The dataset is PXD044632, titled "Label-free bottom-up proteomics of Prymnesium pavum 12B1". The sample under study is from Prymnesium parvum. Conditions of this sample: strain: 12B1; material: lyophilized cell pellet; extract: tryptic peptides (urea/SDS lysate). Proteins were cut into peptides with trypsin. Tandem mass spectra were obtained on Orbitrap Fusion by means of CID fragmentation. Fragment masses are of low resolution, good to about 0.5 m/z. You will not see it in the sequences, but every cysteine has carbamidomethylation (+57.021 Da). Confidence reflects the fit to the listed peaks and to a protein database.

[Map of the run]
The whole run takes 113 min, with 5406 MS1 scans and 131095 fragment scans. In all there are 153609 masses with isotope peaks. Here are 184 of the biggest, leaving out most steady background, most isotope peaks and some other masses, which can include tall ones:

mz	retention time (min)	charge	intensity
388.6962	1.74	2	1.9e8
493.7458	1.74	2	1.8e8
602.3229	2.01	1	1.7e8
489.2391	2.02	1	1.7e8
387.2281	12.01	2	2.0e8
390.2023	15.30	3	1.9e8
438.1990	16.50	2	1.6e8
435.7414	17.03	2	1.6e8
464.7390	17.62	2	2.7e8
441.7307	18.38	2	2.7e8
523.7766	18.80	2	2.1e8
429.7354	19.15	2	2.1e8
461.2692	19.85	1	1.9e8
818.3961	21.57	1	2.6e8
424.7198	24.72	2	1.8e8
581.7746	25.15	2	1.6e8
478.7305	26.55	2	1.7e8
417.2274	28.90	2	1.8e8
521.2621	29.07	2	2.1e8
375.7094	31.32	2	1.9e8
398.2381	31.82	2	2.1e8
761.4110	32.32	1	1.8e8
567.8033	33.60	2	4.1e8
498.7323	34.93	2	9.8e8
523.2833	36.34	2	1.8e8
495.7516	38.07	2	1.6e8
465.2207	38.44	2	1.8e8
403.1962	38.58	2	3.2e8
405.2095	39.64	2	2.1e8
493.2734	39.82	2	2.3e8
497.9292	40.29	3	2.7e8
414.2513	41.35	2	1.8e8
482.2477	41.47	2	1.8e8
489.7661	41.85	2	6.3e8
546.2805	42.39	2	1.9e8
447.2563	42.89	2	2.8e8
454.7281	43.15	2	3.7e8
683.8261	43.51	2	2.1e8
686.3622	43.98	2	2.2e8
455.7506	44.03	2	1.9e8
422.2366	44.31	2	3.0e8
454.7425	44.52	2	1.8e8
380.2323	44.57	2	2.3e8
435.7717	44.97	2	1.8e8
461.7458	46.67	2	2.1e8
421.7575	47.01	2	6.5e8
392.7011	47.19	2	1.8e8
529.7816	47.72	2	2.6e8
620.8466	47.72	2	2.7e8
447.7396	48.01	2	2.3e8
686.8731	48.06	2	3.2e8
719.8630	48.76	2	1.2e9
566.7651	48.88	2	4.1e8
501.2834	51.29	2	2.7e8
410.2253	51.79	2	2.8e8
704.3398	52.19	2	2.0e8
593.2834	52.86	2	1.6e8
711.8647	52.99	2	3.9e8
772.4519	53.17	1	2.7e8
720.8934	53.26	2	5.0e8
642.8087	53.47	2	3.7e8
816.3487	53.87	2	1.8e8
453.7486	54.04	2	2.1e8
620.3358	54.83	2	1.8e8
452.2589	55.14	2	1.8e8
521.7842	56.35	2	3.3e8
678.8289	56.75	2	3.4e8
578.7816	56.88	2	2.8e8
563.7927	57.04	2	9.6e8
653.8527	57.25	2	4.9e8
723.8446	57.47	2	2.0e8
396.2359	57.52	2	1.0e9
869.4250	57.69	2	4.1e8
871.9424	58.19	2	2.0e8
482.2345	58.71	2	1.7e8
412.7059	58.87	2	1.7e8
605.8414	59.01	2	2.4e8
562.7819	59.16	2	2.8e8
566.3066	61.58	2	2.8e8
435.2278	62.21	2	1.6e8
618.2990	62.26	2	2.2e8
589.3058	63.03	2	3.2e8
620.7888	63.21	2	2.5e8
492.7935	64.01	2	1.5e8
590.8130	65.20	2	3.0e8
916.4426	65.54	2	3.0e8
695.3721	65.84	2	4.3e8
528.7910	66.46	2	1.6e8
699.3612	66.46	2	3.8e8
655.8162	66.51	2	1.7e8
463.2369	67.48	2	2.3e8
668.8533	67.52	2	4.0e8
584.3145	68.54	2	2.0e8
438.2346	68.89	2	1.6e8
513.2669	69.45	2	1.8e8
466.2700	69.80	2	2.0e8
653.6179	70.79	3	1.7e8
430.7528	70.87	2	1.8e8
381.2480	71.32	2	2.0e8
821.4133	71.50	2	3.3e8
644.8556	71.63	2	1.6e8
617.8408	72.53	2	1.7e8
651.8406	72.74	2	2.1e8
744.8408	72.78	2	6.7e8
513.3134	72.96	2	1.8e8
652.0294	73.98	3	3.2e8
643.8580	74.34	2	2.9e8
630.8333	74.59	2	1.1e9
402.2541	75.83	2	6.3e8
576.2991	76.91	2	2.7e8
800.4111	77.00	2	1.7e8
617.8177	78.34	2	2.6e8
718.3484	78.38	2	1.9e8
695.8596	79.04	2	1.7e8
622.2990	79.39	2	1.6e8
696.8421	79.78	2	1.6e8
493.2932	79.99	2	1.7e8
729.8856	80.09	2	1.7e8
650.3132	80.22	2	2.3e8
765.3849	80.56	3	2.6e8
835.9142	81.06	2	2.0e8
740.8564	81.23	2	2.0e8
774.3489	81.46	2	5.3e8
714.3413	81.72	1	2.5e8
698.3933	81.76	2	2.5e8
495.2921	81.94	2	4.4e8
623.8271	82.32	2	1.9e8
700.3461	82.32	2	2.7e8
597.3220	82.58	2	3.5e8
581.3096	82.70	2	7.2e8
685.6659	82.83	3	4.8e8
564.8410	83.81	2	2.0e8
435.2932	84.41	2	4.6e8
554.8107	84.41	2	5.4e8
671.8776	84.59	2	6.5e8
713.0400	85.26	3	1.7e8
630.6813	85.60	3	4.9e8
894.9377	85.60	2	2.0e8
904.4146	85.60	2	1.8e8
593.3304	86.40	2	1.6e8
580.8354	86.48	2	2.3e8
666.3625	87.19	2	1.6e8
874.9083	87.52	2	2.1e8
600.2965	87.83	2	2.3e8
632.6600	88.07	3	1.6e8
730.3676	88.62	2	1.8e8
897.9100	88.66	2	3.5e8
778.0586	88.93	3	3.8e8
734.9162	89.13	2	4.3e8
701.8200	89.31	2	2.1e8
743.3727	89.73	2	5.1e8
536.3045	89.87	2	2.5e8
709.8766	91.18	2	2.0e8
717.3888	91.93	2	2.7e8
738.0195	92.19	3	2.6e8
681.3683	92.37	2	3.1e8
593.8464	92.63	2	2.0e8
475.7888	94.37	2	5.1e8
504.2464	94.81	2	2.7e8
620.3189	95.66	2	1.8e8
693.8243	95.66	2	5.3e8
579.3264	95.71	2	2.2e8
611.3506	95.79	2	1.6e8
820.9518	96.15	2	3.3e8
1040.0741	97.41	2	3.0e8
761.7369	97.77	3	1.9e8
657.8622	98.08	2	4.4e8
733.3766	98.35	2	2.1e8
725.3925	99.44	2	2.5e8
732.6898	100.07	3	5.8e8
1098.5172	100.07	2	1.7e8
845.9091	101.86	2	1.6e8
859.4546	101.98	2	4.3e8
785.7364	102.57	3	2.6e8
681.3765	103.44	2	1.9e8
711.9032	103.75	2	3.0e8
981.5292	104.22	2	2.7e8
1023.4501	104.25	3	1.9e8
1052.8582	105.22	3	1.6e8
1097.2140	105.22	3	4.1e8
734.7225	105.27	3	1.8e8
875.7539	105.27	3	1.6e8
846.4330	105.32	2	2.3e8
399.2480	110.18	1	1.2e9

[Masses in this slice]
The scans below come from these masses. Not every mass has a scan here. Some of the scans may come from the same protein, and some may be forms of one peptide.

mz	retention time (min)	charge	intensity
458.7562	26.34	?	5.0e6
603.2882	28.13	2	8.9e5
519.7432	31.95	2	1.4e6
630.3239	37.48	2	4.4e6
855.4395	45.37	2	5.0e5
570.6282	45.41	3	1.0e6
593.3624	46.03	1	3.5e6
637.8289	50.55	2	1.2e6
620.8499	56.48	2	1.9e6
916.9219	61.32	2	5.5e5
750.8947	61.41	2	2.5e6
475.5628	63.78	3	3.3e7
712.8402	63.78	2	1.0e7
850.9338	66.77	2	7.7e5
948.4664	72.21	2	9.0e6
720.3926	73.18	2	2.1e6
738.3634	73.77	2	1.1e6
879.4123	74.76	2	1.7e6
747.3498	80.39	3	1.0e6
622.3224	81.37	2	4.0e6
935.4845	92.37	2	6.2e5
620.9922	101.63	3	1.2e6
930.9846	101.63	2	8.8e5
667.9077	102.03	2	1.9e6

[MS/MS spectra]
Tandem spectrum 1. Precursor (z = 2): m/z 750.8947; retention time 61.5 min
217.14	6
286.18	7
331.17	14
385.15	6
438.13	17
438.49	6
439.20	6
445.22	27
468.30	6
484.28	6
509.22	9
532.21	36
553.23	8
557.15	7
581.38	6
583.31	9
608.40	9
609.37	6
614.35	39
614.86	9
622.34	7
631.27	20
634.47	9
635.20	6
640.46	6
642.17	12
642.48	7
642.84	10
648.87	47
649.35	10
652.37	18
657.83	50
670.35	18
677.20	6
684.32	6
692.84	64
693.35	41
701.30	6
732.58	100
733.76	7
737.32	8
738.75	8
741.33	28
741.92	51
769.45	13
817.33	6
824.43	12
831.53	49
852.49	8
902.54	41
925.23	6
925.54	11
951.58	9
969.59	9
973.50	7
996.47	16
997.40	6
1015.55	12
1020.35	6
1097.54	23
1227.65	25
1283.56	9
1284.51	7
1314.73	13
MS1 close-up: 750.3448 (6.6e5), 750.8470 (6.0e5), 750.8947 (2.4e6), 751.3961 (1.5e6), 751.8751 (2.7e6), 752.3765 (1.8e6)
Interpreted peaks:
* 331.17 = y(3)
* 445.22 = y(4)
* 532.21 = y(5)
* 631.27 = y(6)
* 732.58 = y(7)
* 831.53 = y(8)
* 902.54 = y(9)
* 1015.55 = y(10)
* 1227.65 = y(12)
* 1314.73 = y(13)
* 657.83 = y(13) 2+
* 701.30 = y(14) 2+
* 670.35 = b(7)
* 769.45 = b(8)
* 969.59 = b(10)
* 217.14 = y(2)-NH3
* 648.87 = y(13)-H2O 2+
* 468.30 = b(5)-H2O
* 581.38 = b(6)-H2O
* 652.37 = b(7)-H2O
* 852.49 = b(9)-H2O
* 951.58 = b(10)-H2O
* 614.35 = y(12) 2+ or y(6)-NH3
* 741.92 = p-H2O 2+
* 733.76 = y(7) M+1
Best candidate: VSSPDLAVTVSNPSK (near certain)
From: PX domain-containing protein (AB1Y20_012759, A0AB34IJD0)

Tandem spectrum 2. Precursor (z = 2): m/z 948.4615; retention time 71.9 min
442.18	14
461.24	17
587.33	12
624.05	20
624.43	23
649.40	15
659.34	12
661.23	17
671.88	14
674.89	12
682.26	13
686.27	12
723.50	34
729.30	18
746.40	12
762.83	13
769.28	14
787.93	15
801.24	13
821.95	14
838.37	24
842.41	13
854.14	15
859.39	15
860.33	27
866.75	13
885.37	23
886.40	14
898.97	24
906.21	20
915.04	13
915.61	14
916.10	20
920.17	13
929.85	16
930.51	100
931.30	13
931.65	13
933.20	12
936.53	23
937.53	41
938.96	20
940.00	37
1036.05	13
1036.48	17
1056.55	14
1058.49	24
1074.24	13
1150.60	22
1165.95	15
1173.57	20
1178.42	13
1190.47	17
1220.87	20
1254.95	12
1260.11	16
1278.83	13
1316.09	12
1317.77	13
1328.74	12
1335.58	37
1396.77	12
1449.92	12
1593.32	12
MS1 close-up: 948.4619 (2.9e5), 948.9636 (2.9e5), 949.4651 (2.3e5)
Interpreted peaks:
* 461.24 = y(4)
* 624.43 = y(5)
* 723.50 = y(6)
* 838.37 = y(7)
* 937.53 = y(8)
* 1036.48 = y(9)
* 1150.60 = y(10)
* 1335.58 = y(12)
* 898.97 = y(16) 2+
* 746.40 = b(7)
* 860.33 = b(8)
* 1058.49 = b(10)
* 1173.57 = b(11)
* 729.30 = b(7)-NH3
* 842.41 = b(8)-H2O
Best candidate: VPYSNGQNVVDVYSAQR (near certain)
From: non-specific serine/threonine protein kinase (AB1Y20_016050, A0AB34K2B5)

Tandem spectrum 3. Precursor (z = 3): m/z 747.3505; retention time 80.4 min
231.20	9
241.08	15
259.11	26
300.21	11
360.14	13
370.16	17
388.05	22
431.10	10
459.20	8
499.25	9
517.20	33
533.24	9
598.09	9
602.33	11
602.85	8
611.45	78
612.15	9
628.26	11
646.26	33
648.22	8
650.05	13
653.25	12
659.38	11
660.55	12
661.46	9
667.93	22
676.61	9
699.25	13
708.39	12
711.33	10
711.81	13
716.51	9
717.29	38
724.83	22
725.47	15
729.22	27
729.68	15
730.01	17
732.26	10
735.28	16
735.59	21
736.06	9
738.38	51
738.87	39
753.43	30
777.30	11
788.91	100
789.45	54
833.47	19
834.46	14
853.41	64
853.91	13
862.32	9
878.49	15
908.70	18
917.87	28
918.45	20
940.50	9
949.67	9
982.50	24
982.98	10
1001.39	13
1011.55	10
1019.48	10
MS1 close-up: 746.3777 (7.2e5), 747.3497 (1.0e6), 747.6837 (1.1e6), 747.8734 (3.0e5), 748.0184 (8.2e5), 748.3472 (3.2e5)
Interpreted peaks:
* 708.39 = y(5)
* 878.49 = y(7)
* 949.67 = y(8)
* 611.45 = y(11) 2+
* 667.93 = y(12) 2+
* 724.83 = y(13) 2+
* 753.43 = y(14) 2+
* 788.91 = y(15) 2+
* 853.41 = y(16) 2+
* 917.87 = y(17) 2+
* 982.50 = y(18) 2+
* 735.28 = b(6)
* 1019.48 = b(9)
* 646.26 = b(12) 2+
* 517.20 = b(4)-H2O
* 717.29 = b(6)-H2O
* 1001.39 = b(9)-H2O
Best candidate: EFEEEAGNIGSQAGIEEFKR (near certain)
From: Nudix hydrolase domain-containing protein (AB1Y20_000081, A0AB34K7Y6)

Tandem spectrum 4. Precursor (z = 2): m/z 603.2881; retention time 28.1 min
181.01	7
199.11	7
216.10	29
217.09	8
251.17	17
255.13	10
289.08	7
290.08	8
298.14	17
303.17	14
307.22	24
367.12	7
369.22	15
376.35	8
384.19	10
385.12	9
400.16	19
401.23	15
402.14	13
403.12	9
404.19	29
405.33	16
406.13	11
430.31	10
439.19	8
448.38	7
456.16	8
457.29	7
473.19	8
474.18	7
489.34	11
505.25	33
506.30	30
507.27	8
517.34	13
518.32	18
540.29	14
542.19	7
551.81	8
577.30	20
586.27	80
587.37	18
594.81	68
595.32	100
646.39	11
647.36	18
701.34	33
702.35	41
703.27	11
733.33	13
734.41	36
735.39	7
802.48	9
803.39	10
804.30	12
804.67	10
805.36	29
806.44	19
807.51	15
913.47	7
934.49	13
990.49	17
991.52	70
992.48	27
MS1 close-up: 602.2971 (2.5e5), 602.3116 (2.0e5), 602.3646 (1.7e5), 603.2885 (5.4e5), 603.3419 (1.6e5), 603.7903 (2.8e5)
Interpreted peaks:
* 303.17 = y(2)
* 404.19 = y(3)
* 517.34 = y(4)
* 646.39 = y(5)
* 733.33 = y(6)
* 367.12 = y(6) 2+
* 804.30 = y(7)
* 990.49 = y(9)
* 216.10 = b(2)
* 473.19 = b(5)
* 802.48 = b(8)
* 199.11 = b(2)-NH3
* 255.13 = b(3)-H2O
* 384.19 = b(4)-H2O
* 456.16 = b(5)-NH3
* 542.19 = b(6)-H2O
Best candidate: SQGEASELTQR (near certain)
From: Uncharacterized protein (AB1Y20_021826, A0AB34JML6)

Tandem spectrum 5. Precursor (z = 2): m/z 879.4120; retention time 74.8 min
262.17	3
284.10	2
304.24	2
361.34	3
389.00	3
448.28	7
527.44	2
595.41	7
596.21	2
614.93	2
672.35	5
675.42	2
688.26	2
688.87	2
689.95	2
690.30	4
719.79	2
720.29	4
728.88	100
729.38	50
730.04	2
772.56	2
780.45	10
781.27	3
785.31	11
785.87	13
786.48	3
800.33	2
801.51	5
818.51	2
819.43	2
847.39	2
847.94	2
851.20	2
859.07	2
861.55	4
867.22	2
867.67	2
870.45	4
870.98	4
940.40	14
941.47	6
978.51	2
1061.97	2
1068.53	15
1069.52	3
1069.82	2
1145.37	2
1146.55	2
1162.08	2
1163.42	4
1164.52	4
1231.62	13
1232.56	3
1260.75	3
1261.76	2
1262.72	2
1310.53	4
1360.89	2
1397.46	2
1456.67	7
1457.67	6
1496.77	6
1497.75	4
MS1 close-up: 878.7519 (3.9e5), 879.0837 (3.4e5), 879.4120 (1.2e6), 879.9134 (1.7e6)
Interpreted peaks:
* 262.17 = y(2)
* 361.34 = y(3)
* 448.28 = y(4)
* 595.41 = y(5)
* 780.45 = y(7)
* 940.40 = y(8)
* 1068.53 = y(9)
* 1231.62 = y(10)
* 1456.67 = y(12)
* 728.88 = y(12) 2+
* 785.87 = y(13) 2+
* 690.30 = b(6)
* 818.51 = b(7)
* 978.51 = b(8)
* 1163.42 = b(10)
* 1310.53 = b(11)
* 1496.77 = b(13)
* 672.35 = b(6)-H2O
* 800.33 = b(7)-H2O
* 801.51 = b(7)-NH3
* 870.45 = p-H2O 2+
* 596.21 = y(5) M+1
* 781.27 = y(7) M+1
* 941.47 = y(8) M+1
* 1069.52 = y(9) M+1
* 1232.56 = y(10) M+1
* 1457.67 = y(12) M+1
* 1497.75 = b(13) M+1
Best candidate: TSLPQYQCGQFSVSR (near certain)
From: PX domain-containing protein (AB1Y20_012759, A0AB34IJD0)

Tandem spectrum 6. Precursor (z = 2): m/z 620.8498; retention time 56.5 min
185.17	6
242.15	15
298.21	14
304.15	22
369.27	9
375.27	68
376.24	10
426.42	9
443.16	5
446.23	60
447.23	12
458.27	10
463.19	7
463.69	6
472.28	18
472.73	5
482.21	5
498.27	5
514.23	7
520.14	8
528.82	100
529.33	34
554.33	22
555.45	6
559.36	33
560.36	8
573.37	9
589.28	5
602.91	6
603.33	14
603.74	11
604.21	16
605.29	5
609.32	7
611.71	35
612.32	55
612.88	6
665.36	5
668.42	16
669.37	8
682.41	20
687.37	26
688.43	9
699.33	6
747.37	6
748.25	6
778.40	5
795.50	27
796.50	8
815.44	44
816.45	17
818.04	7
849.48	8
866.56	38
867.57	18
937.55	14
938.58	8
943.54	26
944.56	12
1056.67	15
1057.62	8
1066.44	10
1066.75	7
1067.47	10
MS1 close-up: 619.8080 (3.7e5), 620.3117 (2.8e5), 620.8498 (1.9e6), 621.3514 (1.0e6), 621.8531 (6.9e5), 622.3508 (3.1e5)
Interpreted peaks:
* 304.15 = y(2)
* 375.27 = y(3)
* 446.23 = y(4)
* 559.36 = y(5)
* 687.37 = y(6)
* 815.44 = y(7)
* 943.54 = y(8)
* 472.28 = y(8) 2+
* 1056.67 = y(9)
* 528.82 = y(9) 2+
* 185.17 = b(2)
* 298.21 = b(3)
* 426.42 = b(4)
* 554.33 = b(5)
* 682.41 = b(6)
* 795.50 = b(7)
* 866.56 = b(8)
* 937.55 = b(9)
* 1066.75 = b(10)
* 665.36 = b(6)-NH3
* 778.40 = b(7)-NH3
* 849.48 = b(8)-NH3
* 612.32 = p-H2O 2+
* 376.24 = y(3) M+1
* 447.23 = y(4) M+1
* 555.45 = b(5) M+1
* 560.36 = y(5) M+1
* 688.43 = y(6) M+1
* 796.50 = b(7) M+1
* 816.45 = y(7) M+1
* 867.57 = b(8) M+1
* 938.58 = b(9) M+1
* 944.56 = y(8) M+1
* 1057.62 = y(9) M+1
Best candidate: AILQQQLAAER (near certain)
From: Uncharacterized protein (AB1Y20_021826, A0AB34JML6)

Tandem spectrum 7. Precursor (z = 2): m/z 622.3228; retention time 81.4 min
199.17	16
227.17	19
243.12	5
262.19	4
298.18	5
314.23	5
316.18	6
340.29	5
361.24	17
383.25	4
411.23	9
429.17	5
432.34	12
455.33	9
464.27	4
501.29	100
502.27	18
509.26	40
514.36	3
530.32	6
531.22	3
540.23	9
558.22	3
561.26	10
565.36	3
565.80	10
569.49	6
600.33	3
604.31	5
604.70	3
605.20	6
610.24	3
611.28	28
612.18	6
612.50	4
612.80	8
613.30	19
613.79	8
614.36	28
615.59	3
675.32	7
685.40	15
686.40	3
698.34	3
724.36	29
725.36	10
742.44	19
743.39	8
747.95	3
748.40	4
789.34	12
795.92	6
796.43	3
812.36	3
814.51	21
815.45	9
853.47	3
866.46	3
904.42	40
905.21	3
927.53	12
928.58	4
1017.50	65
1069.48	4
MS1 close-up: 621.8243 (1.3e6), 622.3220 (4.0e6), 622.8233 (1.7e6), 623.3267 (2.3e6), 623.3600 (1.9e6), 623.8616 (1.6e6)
Interpreted peaks:
* 361.24 = y(2)
* 432.34 = y(3)
* 561.26 = y(4)
* 675.32 = y(5)
* 789.34 = y(6)
* 904.42 = y(7)
* 1017.50 = y(8)
* 509.26 = y(8) 2+
* 565.80 = y(9) 2+
* 227.17 = b(2)
* 340.29 = b(3)
* 455.33 = b(4)
* 569.49 = b(5)
* 812.36 = b(7)
* 1069.48 = b(9)
* 866.46 = b(8)-NH3
* 199.17 = a(2)
* 613.30 = p-H2O 2+
Best candidate: LLLDNNEAWR (near certain)
From: Amidase domain-containing protein (AB1Y20_007345, A0AB34IWY3)

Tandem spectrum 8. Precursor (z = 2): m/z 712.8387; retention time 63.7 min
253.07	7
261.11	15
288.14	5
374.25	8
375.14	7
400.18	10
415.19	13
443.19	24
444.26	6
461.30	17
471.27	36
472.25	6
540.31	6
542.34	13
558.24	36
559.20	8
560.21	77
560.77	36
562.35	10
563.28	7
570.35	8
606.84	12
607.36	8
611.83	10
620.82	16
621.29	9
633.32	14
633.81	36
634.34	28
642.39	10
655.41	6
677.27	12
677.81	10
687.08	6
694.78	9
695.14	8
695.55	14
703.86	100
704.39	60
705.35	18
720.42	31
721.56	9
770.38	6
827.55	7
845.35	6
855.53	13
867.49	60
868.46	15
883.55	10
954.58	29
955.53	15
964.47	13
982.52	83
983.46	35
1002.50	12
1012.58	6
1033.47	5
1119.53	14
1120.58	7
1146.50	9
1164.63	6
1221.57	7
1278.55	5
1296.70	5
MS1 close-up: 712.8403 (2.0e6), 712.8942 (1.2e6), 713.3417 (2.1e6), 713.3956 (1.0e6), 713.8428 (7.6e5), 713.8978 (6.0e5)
Interpreted peaks:
* 261.11 = y(3)
* 374.25 = y(4)
* 461.30 = y(5)
* 562.35 = y(6)
* 633.32 = y(7)
* 720.42 = y(8)
* 867.49 = y(9)
* 982.52 = y(10)
* 1119.53 = y(11)
* 560.21 = y(11) 2+
* 633.81 = y(12) 2+
* 677.81 = y(13) 2+
* 443.19 = b(4)
* 558.24 = b(5)
* 705.35 = b(6)
* 964.47 = b(9)
* 1164.63 = b(11)
* 1221.57 = b(12)
* 1278.55 = b(13)
* 288.14 = b(3)-H2O
* 540.31 = b(5)-H2O
* 845.35 = b(8)-H2O
* 1033.47 = b(10)-H2O
* 1146.50 = b(11)-H2O
* 415.19 = a(4)
* 703.86 = p-H2O 2+
* 559.20 = b(5) M+1
* 721.56 = y(8) M+1
* 868.46 = y(9) M+1
* 983.46 = y(10) M+1
* 1120.58 = y(11) M+1
Best candidate: ASFHDFSATSLGGK (near certain)
From: Glutathione peroxidase (AB1Y20_021877, A0AB34JNL6)

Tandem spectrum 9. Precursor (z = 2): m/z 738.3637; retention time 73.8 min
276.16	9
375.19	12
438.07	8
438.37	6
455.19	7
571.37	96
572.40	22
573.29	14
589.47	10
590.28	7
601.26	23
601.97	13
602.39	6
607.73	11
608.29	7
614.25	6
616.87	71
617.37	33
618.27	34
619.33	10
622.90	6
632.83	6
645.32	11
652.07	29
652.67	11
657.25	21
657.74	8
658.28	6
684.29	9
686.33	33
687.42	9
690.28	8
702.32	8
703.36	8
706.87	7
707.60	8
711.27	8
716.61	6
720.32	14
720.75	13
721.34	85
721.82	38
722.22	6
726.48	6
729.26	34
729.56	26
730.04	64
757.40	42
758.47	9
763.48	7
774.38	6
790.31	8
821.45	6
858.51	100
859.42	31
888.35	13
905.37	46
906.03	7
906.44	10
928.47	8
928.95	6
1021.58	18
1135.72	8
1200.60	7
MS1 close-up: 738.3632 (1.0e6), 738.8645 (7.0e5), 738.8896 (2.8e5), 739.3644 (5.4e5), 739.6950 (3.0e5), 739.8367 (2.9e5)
Interpreted peaks:
* 276.16 = y(2)
* 375.19 = y(3)
* 571.37 = y(5)
* 686.33 = y(6)
* 757.40 = y(7)
* 858.51 = y(8)
* 1021.58 = y(9)
* 1135.72 = y(10)
* 616.87 = y(11) 2+
* 645.32 = y(12) 2+
* 455.19 = b(4)
* 618.27 = b(5)
* 790.31 = b(7)
* 905.37 = b(8)
* 1200.60 = b(11)
* 438.07 = b(4)-NH3
* 601.26 = b(5)-NH3
* 702.32 = b(6)-NH3
* 888.35 = b(8)-NH3
* 729.26 = p-H2O 2+
* 572.40 = y(5) M+1
* 619.33 = b(5) M+1
* 687.42 = y(6) M+1
* 758.47 = y(7) M+1
* 859.42 = y(8) M+1
Best candidate: WGPNYTADPVVTR (near certain)
From: Nudix hydrolase domain-containing protein (AB1Y20_000081, A0AB34K7Y6)

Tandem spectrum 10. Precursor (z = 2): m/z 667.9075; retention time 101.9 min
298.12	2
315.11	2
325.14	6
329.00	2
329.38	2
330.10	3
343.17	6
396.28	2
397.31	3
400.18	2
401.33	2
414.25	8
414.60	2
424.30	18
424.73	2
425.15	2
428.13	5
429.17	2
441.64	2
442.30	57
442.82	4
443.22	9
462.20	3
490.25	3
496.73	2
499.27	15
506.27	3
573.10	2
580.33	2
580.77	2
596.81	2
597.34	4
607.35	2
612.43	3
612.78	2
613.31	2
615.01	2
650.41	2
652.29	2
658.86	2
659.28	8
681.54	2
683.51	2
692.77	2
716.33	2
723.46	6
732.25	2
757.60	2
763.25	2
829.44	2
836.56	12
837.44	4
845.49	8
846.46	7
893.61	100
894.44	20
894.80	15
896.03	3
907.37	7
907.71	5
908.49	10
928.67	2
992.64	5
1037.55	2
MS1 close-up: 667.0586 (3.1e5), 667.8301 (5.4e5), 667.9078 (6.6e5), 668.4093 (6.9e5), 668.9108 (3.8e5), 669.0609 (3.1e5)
Interpreted peaks:
* 499.27 = y(4)
* 612.43 = y(5)
* 893.61 = y(8)
* 992.64 = y(9)
* 343.17 = b(4)
* 442.30 = b(5)
* 652.29 = b(7)
* 723.46 = b(8)
* 836.56 = b(9)
* 325.14 = b(4)-H2O
* 424.30 = b(5)-H2O
* 414.25 = a(5)
* 837.44 = b(9) M+1
* 894.44 = y(8) M+1
Best candidate: GATLVPIAIPNLR (very likely)
From: Amidase domain-containing protein (AB1Y20_007345, A0AB34IWY3)

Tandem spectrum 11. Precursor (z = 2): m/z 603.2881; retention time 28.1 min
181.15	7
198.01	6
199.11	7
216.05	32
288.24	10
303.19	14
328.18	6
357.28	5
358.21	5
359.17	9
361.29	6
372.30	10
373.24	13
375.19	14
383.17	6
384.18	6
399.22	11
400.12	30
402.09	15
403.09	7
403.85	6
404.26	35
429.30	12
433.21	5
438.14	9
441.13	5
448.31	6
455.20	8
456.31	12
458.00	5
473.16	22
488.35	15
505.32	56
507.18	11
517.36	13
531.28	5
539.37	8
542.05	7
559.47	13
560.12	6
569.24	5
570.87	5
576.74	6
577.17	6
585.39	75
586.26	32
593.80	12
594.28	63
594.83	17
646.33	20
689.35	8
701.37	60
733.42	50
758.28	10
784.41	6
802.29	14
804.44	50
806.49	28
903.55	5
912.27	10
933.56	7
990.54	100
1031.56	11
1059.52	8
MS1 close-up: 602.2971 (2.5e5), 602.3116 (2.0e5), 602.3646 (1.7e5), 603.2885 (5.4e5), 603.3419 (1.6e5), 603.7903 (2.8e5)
Same precursor as scan 4 and at about the same time. Shared peaks include scan 4's b(8), y(2), y(3), y(4), y(5), y(6), y(7) and y(9).
Interpreted peaks:
* 303.19 = y(2)
* 404.26 = y(3)
* 517.36 = y(4)
* 646.33 = y(5)
* 733.42 = y(6)
* 804.44 = y(7)
* 933.56 = y(8)
* 990.54 = y(9)
* 216.05 = b(2)
* 402.09 = b(4)
* 473.16 = b(5)
* 689.35 = b(7)
* 802.29 = b(8)
* 903.55 = b(9)
* 1031.56 = b(10)
* 198.01 = b(2)-H2O
* 199.11 = b(2)-NH3
* 384.18 = b(4)-H2O
* 455.20 = b(5)-H2O
* 784.41 = b(8)-H2O
* 594.28 = p-H2O 2+
Best candidate: SQGEASELTQR (near certain)
From: Uncharacterized protein (AB1Y20_021826, A0AB34JML6)

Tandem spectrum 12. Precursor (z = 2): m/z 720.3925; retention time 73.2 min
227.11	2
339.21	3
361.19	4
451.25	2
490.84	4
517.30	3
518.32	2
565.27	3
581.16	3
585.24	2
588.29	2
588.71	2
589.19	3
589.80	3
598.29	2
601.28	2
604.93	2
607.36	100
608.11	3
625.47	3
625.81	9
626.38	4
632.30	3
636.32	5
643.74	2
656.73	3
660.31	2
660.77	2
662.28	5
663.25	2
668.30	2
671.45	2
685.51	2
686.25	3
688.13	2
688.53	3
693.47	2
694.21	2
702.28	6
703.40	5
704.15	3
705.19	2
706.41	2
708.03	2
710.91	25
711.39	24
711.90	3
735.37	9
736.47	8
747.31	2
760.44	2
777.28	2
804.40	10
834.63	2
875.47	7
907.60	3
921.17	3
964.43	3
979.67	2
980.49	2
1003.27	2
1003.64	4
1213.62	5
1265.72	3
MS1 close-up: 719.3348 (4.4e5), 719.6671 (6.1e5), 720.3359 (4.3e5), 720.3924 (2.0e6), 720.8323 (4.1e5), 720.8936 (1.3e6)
Interpreted peaks:
* 517.30 = y(5)
* 632.30 = y(6)
* 747.31 = y(7)
* 804.40 = y(8)
* 875.47 = y(9)
* 1213.62 = y(12)
* 607.36 = y(12) 2+
* 565.27 = b(5)
* 636.32 = b(6)
* 693.47 = b(7)
* 1265.72 = b(13)
* 710.91 = p-H2O 2+
Best candidate: LLPLQAGDDATAVR (near certain)
From: Nudix hydrolase domain-containing protein (AB1Y20_000081, A0AB34K7Y6)

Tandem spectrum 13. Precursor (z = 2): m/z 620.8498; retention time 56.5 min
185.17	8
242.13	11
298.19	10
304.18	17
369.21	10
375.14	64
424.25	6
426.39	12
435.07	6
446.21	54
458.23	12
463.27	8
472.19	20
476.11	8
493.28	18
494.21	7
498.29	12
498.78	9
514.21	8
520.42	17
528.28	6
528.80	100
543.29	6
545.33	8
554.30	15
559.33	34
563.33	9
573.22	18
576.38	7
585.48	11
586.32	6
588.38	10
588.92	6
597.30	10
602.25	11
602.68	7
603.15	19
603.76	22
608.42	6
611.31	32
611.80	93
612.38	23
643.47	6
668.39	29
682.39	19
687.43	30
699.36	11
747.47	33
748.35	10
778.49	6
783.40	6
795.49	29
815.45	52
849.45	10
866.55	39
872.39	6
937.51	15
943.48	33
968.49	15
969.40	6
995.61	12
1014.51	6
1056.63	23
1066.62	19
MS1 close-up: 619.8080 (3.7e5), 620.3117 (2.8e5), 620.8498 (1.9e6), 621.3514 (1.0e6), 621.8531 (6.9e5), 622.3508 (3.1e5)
The same precursor as scan 6 and at about the same time. Recurring here: scan 6's y(4), y(5), y(6), y(7), y(8), y(8) 2+, y(9) and y(9) 2+.
Interpreted peaks:
* 304.18 = y(2)
* 375.14 = y(3)
* 446.21 = y(4)
* 559.33 = y(5)
* 687.43 = y(6)
* 815.45 = y(7)
* 943.48 = y(8)
* 472.19 = y(8) 2+
* 1056.63 = y(9)
* 528.80 = y(9) 2+
* 585.48 = y(10) 2+
* 185.17 = b(2)
* 298.19 = b(3)
* 426.39 = b(4)
* 554.30 = b(5)
* 682.39 = b(6)
* 795.49 = b(7)
* 866.55 = b(8)
* 937.51 = b(9)
* 1066.62 = b(10)
* 576.38 = y(10)-H2O 2+
* 778.49 = b(7)-NH3
* 849.45 = b(8)-NH3
* 611.80 = p-H2O 2+
Best candidate: AILQQQLAAER (near certain)
From: Uncharacterized protein (AB1Y20_021826, A0AB34JML6)

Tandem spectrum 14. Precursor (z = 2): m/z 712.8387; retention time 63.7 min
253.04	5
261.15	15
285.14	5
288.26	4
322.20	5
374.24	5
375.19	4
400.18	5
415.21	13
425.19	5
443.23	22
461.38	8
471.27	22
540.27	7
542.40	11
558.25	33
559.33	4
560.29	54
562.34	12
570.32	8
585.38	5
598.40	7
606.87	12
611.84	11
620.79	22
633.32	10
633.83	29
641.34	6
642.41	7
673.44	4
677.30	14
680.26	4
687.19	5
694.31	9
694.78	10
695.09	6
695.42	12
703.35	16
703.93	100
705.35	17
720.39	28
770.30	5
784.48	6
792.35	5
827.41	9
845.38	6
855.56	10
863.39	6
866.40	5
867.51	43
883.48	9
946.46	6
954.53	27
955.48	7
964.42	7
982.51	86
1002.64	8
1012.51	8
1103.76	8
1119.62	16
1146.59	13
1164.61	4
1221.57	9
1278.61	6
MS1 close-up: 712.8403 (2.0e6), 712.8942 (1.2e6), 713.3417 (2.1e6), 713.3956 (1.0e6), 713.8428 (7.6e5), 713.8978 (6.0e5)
Same precursor as scan 8 and at about the same time. Shared peaks include scan 8's y(6), y(7), y(8), y(9), y(10), y(11), y(11) 2+ and y(12) 2+.
Interpreted peaks:
* 261.15 = y(3)
* 374.24 = y(4)
* 461.38 = y(5)
* 562.34 = y(6)
* 633.32 = y(7)
* 720.39 = y(8)
* 867.51 = y(9)
* 982.51 = y(10)
* 1119.62 = y(11)
* 560.29 = y(11) 2+
* 633.83 = y(12) 2+
* 443.23 = b(4)
* 558.25 = b(5)
* 705.35 = b(6)
* 792.35 = b(7)
* 863.39 = b(8)
* 964.42 = b(9)
* 1164.61 = b(11)
* 1221.57 = b(12)
* 1278.61 = b(13)
* 703.35 = y(8)-NH3
* 288.26 = b(3)-H2O
* 425.19 = b(4)-H2O
* 540.27 = b(5)-H2O
* 687.19 = b(6)-H2O
* 845.38 = b(8)-H2O
* 946.46 = b(9)-H2O
* 1146.59 = b(11)-H2O
* 415.21 = a(4)
* 677.30 = a(6)
* 703.93 = p-H2O 2+
* 559.33 = b(5) M+1
Best candidate: ASFHDFSATSLGGK (near certain)
From: Glutathione peroxidase (AB1Y20_021877, A0AB34JNL6)

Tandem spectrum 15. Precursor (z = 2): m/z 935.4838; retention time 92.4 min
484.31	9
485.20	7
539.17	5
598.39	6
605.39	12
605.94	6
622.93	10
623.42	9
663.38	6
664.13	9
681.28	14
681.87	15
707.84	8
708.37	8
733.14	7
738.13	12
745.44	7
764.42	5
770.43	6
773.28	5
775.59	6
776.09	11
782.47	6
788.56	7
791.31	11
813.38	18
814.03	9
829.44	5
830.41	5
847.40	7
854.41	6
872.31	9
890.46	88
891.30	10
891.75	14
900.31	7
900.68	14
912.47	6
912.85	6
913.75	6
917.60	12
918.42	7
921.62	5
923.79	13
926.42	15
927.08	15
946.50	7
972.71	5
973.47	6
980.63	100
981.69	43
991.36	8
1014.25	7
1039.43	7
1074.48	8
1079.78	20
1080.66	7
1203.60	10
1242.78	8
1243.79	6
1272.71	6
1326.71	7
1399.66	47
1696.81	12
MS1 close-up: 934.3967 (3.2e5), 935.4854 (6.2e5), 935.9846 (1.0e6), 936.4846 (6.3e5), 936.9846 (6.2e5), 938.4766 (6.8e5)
Interpreted peaks:
* 484.31 = y(4)
* 598.39 = y(5)
* 782.47 = y(7)
* 980.63 = y(9)
* 1079.78 = y(10)
* 1242.78 = y(11)
* 813.38 = y(16) 2+
* 791.31 = b(8)
* 890.46 = b(9)
* 1272.71 = b(13)
* 764.42 = y(7)-H2O
* 539.17 = b(6)-H2O
* 773.28 = b(8)-H2O
* 926.42 = p-H2O 2+
* 891.30 = b(9) M+1
* 981.69 = y(9) M+1
* 1080.66 = y(10) M+1
* 1243.79 = y(11) M+1
Best candidate: EDPTGGAYVPTALNPIVR (very likely)
From: Kinesin-like protein (AB1Y20_014860, A0AB34JYE6)

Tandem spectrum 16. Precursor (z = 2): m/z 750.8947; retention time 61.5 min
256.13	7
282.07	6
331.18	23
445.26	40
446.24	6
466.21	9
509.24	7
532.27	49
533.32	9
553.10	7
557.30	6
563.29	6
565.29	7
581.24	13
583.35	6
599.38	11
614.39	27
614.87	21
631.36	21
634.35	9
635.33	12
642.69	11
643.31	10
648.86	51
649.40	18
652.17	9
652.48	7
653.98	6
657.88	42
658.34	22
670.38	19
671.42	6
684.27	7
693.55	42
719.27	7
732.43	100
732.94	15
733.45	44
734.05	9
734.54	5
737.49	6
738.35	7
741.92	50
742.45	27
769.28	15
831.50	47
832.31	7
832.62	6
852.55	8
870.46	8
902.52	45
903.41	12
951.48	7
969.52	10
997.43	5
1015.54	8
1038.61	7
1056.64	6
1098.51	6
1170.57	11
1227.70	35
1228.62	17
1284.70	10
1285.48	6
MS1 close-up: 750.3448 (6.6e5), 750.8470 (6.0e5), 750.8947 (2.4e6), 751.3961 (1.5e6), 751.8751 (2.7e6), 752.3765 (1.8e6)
Same precursor as scan 1 and at about the same time. Shared peaks include that scan's y(5), y(6), y(7), y(8), y(9), y(10), y(12) and y(13) 2+.
Interpreted peaks:
* 331.18 = y(3)
* 445.26 = y(4)
* 532.27 = y(5)
* 631.36 = y(6)
* 732.43 = y(7)
* 831.50 = y(8)
* 902.52 = y(9)
* 1015.54 = y(10)
* 1227.70 = y(12)
* 657.88 = y(13) 2+
* 599.38 = b(6)
* 670.38 = b(7)
* 769.28 = b(8)
* 870.46 = b(9)
* 969.52 = b(10)
* 1056.64 = b(11)
* 1170.57 = b(12)
* 648.86 = y(13)-H2O 2+
* 256.13 = b(3)-H2O
* 581.24 = b(6)-H2O
* 652.48 = b(7)-H2O
* 852.55 = b(9)-H2O
* 951.48 = b(10)-H2O
* 1038.61 = b(11)-H2O
* 614.39 = y(12) 2+ or y(6)-NH3
* 741.92 = p-H2O 2+
* 446.24 = y(4) M+1
* 533.32 = y(5) M+1
* 671.42 = b(7) M+1
* 832.31 = y(8) M+1
* 903.41 = y(9) M+1
* 1228.62 = y(12) M+1
Best candidate: VSSPDLAVTVSNPSK (near certain)
From: PX domain-containing protein (AB1Y20_012759, A0AB34IJD0)

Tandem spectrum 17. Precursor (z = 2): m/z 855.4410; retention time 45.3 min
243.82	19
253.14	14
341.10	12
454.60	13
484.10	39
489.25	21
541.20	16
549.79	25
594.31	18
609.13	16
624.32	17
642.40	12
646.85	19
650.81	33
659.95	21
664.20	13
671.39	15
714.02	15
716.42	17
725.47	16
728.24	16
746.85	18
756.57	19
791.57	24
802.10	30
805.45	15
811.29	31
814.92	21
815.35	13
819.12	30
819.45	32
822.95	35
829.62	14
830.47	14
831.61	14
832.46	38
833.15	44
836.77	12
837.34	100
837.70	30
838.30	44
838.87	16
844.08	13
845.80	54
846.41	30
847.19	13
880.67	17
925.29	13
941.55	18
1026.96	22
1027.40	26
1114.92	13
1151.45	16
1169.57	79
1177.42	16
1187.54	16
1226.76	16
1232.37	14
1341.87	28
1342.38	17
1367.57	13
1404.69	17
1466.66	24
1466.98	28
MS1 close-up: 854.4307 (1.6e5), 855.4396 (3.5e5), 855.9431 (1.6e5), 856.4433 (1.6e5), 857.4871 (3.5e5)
Interpreted peaks:
* 725.47 = y(7)
* 1226.76 = y(13)
* 1341.87 = y(14)
* 671.39 = y(14) 2+
* 484.10 = b(4)
* 1367.57 = b(14)
* 1466.66 = b(15)
* 1151.45 = b(12)-H2O
* 341.10 = a(3)
* 541.20 = b(5) or y(5)
* 549.79 = y(11) 2+ or b(11) 2+
* 594.31 = b(6)-H2O or y(6)-H2O
* 1169.57 = y(12) or b(12)
* 846.41 = p-H2O 2+
Best candidate: RPDDGATNSALAPTVPK (very likely)
From: Superoxide dismutase copper/zinc binding domain-containing protein (AB1Y20_013071, A0AB34ILQ9)

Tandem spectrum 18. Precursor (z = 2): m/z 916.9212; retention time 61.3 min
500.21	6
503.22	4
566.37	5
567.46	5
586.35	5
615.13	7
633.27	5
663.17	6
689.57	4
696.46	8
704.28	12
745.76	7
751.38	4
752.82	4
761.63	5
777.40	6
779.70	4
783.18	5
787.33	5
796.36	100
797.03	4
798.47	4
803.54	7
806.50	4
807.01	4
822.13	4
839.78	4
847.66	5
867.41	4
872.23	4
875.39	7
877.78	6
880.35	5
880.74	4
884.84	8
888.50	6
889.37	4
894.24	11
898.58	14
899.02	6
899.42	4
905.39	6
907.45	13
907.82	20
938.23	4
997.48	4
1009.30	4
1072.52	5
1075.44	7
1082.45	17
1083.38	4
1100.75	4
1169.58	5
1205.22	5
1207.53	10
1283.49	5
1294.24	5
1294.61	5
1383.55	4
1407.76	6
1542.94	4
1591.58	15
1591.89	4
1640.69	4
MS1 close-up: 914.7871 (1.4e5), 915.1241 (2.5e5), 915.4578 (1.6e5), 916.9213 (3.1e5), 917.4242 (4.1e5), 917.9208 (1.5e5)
Interpreted peaks:
* 633.27 = y(7)
* 704.28 = y(8)
* 803.54 = y(9)
* 1207.53 = y(12)
* 1294.61 = y(13)
* 1407.76 = y(14)
* 1591.58 = y(16)
* 796.36 = y(16) 2+
* 1075.44 = y(11)-NH3
* 1640.69 = b(17)-H2O
* 907.82 = p-H2O 2+
Best candidate: LQPSLSDCEVASGADGAR (very likely)
From: Nudix hydrolase domain-containing protein (AB1Y20_000081, A0AB34K7Y6)

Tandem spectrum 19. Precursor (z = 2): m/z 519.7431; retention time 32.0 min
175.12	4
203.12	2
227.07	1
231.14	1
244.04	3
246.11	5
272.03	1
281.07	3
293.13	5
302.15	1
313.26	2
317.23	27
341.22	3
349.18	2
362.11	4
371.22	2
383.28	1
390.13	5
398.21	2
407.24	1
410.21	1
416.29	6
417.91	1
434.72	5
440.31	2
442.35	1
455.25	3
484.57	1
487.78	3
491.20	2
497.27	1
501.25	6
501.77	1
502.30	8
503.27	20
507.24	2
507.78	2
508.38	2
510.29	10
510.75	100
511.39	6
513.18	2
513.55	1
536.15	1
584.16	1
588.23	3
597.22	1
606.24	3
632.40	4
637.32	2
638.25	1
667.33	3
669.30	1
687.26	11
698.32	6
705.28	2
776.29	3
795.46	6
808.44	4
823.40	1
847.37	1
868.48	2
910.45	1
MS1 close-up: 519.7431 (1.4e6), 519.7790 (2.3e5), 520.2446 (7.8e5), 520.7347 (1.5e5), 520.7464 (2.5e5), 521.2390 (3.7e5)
Interpreted peaks:
* 175.12 = y(1)
* 246.11 = y(2)
* 317.23 = y(3)
* 416.29 = y(4)
* 503.27 = y(5)
* 632.40 = y(6)
* 795.46 = y(7)
* 244.04 = b(2)
* 390.13 = b(3)-NH3
* 606.24 = b(5)-NH3
* 705.28 = b(6)-NH3
* 776.29 = b(7)-NH3
* 510.75 = p-H2O 2+
Best candidate: QDYESVAAR (near certain)
From: PX domain-containing protein (AB1Y20_012759, A0AB34IJD0)

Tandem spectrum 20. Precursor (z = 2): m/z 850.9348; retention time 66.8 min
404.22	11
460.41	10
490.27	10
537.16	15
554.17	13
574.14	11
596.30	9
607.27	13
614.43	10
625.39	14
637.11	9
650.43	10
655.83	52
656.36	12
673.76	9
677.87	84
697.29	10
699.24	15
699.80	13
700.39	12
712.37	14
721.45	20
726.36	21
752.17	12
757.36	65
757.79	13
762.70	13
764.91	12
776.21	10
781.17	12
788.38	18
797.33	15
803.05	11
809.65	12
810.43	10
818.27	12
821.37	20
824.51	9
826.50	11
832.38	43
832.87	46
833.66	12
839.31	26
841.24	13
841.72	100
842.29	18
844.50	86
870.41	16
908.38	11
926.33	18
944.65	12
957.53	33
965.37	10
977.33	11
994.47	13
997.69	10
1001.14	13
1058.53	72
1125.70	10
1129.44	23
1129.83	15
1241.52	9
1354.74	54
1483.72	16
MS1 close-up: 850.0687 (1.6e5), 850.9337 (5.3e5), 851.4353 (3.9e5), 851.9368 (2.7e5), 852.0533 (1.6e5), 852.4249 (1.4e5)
Interpreted peaks:
* 460.41 = y(4)
* 757.36 = y(7)
* 844.50 = y(8)
* 957.53 = y(9)
* 1058.53 = y(10)
* 1354.74 = y(13)
* 677.87 = y(13) 2+
* 721.45 = y(14) 2+
* 764.91 = y(15) 2+
* 1241.52 = b(13)
* 1483.72 = b(15)
* 554.17 = b(6)-H2O
* 625.39 = b(7)-H2O
* 726.36 = b(8)-H2O
* 841.72 = p-H2O 2+
Best candidate: ATSSPQATLSPAELEAK (near certain)
From: Large ribosomal subunit protein mL54 (AB1Y20_012809, A0AB34IKE8)

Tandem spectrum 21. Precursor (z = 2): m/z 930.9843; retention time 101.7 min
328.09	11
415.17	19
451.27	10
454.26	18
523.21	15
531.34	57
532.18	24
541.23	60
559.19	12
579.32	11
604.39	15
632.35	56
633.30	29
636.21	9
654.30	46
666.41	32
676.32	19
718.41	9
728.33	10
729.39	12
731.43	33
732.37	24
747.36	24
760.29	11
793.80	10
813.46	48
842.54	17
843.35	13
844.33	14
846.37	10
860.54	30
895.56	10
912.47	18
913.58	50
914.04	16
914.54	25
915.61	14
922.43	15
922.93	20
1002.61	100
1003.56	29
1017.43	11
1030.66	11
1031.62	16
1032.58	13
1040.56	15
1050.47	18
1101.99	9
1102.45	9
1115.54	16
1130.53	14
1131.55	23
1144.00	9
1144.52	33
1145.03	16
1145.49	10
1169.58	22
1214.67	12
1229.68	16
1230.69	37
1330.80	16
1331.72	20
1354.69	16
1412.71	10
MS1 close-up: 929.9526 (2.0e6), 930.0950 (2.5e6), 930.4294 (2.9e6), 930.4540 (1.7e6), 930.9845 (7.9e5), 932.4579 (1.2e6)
Interpreted peaks:
* 531.34 = y(5)
* 632.35 = y(6)
* 731.43 = y(7)
* 844.33 = y(8)
* 1030.66 = y(10)
* 1214.67 = y(12)
* 718.41 = b(6)
* 1017.43 = b(9)
* 1130.53 = b(10)
* 1229.68 = b(11)
* 1330.80 = b(12)
* 813.46 = b(7)-H2O
* 532.18 = y(5) M+1
* 633.30 = y(6) M+1
Best candidate: LFEEQAIDAIVTPTTGR (near certain)
From: Amidase domain-containing protein (AB1Y20_007345, A0AB34IWY3)

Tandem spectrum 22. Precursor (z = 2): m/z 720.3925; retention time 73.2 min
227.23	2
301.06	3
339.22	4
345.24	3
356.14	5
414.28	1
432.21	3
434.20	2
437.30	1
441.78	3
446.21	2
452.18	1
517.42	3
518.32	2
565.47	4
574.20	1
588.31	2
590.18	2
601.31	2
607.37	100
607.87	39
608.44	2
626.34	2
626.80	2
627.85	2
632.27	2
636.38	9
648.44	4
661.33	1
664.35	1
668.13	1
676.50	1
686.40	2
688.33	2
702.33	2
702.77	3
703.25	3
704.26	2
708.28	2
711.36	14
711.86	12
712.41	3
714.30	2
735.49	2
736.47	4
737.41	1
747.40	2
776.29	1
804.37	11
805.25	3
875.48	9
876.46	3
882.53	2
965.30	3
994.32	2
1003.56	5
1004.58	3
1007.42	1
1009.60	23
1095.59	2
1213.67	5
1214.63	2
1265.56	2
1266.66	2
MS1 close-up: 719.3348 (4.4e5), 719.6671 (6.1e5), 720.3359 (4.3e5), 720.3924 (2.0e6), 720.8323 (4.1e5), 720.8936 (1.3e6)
The same precursor as scan 12 and at about the same time. Recurring here: that scan's b(5), b(6), y(5), y(6), y(8), y(9), y(12) and y(12) 2+.
Interpreted peaks:
* 345.24 = y(3)
* 517.42 = y(5)
* 632.27 = y(6)
* 804.37 = y(8)
* 875.48 = y(9)
* 1003.56 = y(10)
* 1213.67 = y(12)
* 607.37 = y(12) 2+
* 565.47 = b(5)
* 636.38 = b(6)
* 1095.59 = b(11)
* 711.36 = p-H2O 2+
* 805.25 = y(8) M+1
* 876.46 = y(9) M+1
* 1004.58 = y(10) M+1
* 1214.63 = y(12) M+1
Best candidate: LLPLQAGDDATAVR (near certain)
From: Nudix hydrolase domain-containing protein (AB1Y20_000081, A0AB34K7Y6)

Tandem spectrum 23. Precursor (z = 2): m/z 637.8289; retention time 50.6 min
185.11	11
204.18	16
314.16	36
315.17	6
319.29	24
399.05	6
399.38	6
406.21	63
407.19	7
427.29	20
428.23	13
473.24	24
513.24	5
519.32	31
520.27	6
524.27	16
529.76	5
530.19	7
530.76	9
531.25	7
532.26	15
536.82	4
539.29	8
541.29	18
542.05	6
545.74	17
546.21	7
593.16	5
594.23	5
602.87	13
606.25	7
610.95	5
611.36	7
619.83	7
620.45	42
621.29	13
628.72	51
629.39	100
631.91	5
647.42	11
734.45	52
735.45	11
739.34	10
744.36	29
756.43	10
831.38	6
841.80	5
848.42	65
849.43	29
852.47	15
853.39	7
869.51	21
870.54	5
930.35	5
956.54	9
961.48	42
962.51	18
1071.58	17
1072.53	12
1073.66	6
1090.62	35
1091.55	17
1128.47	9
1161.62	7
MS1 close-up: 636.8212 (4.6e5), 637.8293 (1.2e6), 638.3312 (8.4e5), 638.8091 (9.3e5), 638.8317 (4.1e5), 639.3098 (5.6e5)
Interpreted peaks:
* 204.18 = y(2)
* 319.29 = y(3)
* 406.21 = y(4)
* 519.32 = y(5)
* 647.42 = y(6)
* 734.45 = y(7)
* 848.42 = y(8)
* 961.48 = y(9)
* 1090.62 = y(10)
* 545.74 = y(10) 2+
* 1161.62 = y(11)
* 185.11 = b(2)
* 314.16 = b(3)
* 427.29 = b(4)
* 541.29 = b(5)
* 756.43 = b(7)
* 869.51 = b(8)
* 956.54 = b(9)
* 1071.58 = b(10)
* 1128.47 = b(11)
* 831.38 = y(8)-NH3
* 524.27 = b(5)-NH3
* 611.36 = b(6)-NH3
* 739.34 = b(7)-NH3
* 852.47 = b(8)-NH3
* 399.38 = a(4)
* 513.24 = a(5)
* 628.72 = p-H2O 2+
* 407.19 = y(4) M+1
* 520.27 = y(5) M+1
* 735.45 = y(7) M+1
* 849.43 = y(8) M+1
* 853.39 = b(8)-NH3 M+1
* 870.54 = b(8) M+1
* 962.51 = y(9) M+1
* 1091.55 = y(10) M+1
Best candidate: IAELNSQLSDGK (near certain)
From: Uncharacterized protein (AB1Y20_021826, A0AB34JML6)

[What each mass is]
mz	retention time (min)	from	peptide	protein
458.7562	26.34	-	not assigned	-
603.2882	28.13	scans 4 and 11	SQGEASELTQR	Uncharacterized protein (A0AB34JML6)
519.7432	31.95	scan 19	QDYESVAAR	PX domain-containing protein (A0AB34IJD0)
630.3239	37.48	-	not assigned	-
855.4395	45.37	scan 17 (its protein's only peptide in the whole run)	RPDDGATNSALAPTVPK	Superoxide dismutase copper/zinc binding domain-containing protein (A0AB34ILQ9) (rests on one peptide)
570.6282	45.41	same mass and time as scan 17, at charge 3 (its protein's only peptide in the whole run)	RPDDGATNSALAPTVPK	Superoxide dismutase copper/zinc binding domain-containing protein (A0AB34ILQ9) (rests on one peptide)
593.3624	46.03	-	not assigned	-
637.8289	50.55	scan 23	IAELNSQLSDGK	Uncharacterized protein (A0AB34JML6)
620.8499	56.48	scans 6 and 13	AILQQQLAAER	Uncharacterized protein (A0AB34JML6)
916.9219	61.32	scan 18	LQPSLSDCEVASGADGAR	Nudix hydrolase domain-containing protein (A0AB34K7Y6)
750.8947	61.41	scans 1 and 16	VSSPDLAVTVSNPSK	PX domain-containing protein (A0AB34IJD0)
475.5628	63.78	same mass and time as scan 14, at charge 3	ASFHDFSATSLGGK	Glutathione peroxidase (A0AB34JNL6)
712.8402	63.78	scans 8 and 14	ASFHDFSATSLGGK	Glutathione peroxidase (A0AB34JNL6)
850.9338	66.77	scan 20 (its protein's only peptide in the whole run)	ATSSPQATLSPAELEAK	Large ribosomal subunit protein mL54 (A0AB34IKE8) (rests on one peptide)
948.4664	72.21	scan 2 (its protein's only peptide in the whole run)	VPYSNGQNVVDVYSAQR	non-specific serine/threonine protein kinase (A0AB34K2B5) (rests on one peptide)
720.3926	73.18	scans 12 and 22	LLPLQAGDDATAVR	Nudix hydrolase domain-containing protein (A0AB34K7Y6)
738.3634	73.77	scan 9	WGPNYTADPVVTR	Nudix hydrolase domain-containing protein (A0AB34K7Y6)
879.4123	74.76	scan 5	TSLPQYQCGQFSVSR	PX domain-containing protein (A0AB34IJD0)
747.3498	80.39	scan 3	EFEEEAGNIGSQAGIEEFKR	Nudix hydrolase domain-containing protein (A0AB34K7Y6)
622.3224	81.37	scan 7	LLLDNNEAWR	Amidase domain-containing protein (A0AB34IWY3)
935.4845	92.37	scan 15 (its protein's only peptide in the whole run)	EDPTGGAYVPTALNPIVR	Kinesin-like protein (A0AB34JYE6) (rests on one peptide)
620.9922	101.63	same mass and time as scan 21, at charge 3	LFEEQAIDAIVTPTTGR	Amidase domain-containing protein (A0AB34IWY3)
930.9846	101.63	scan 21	LFEEQAIDAIVTPTTGR	Amidase domain-containing protein (A0AB34IWY3)
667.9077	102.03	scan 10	GATLVPIAIPNLR	Amidase domain-containing protein (A0AB34IWY3)

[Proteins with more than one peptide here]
- Scans 1, 5, 16 and 19: 3 peptides of PX domain-containing protein (AB1Y20_012759, A0AB34IJD0). These scans cover residues 103-117, 134-148 and 444-452 of its 507 residues.
- Scans 3, 9, 12, 18 and 22: 4 peptides of Nudix hydrolase domain-containing protein (AB1Y20_000081, A0AB34K7Y6). These scans cover residues 110-122, 164-183, 227-240 and 380-397 of its 531 residues.
- Scans 4, 6, 11, 13 and 23: 3 peptides of Uncharacterized protein (AB1Y20_021826, A0AB34JML6). These scans cover residues 49-59, 353-364 and 477-487 of its 492 residues.
- Scans 7, 10 and 21: 3 peptides of Amidase domain-containing protein (AB1Y20_007345, A0AB34IWY3). These scans cover residues 80-89, 445-457 and 521-537 of its 639 residues.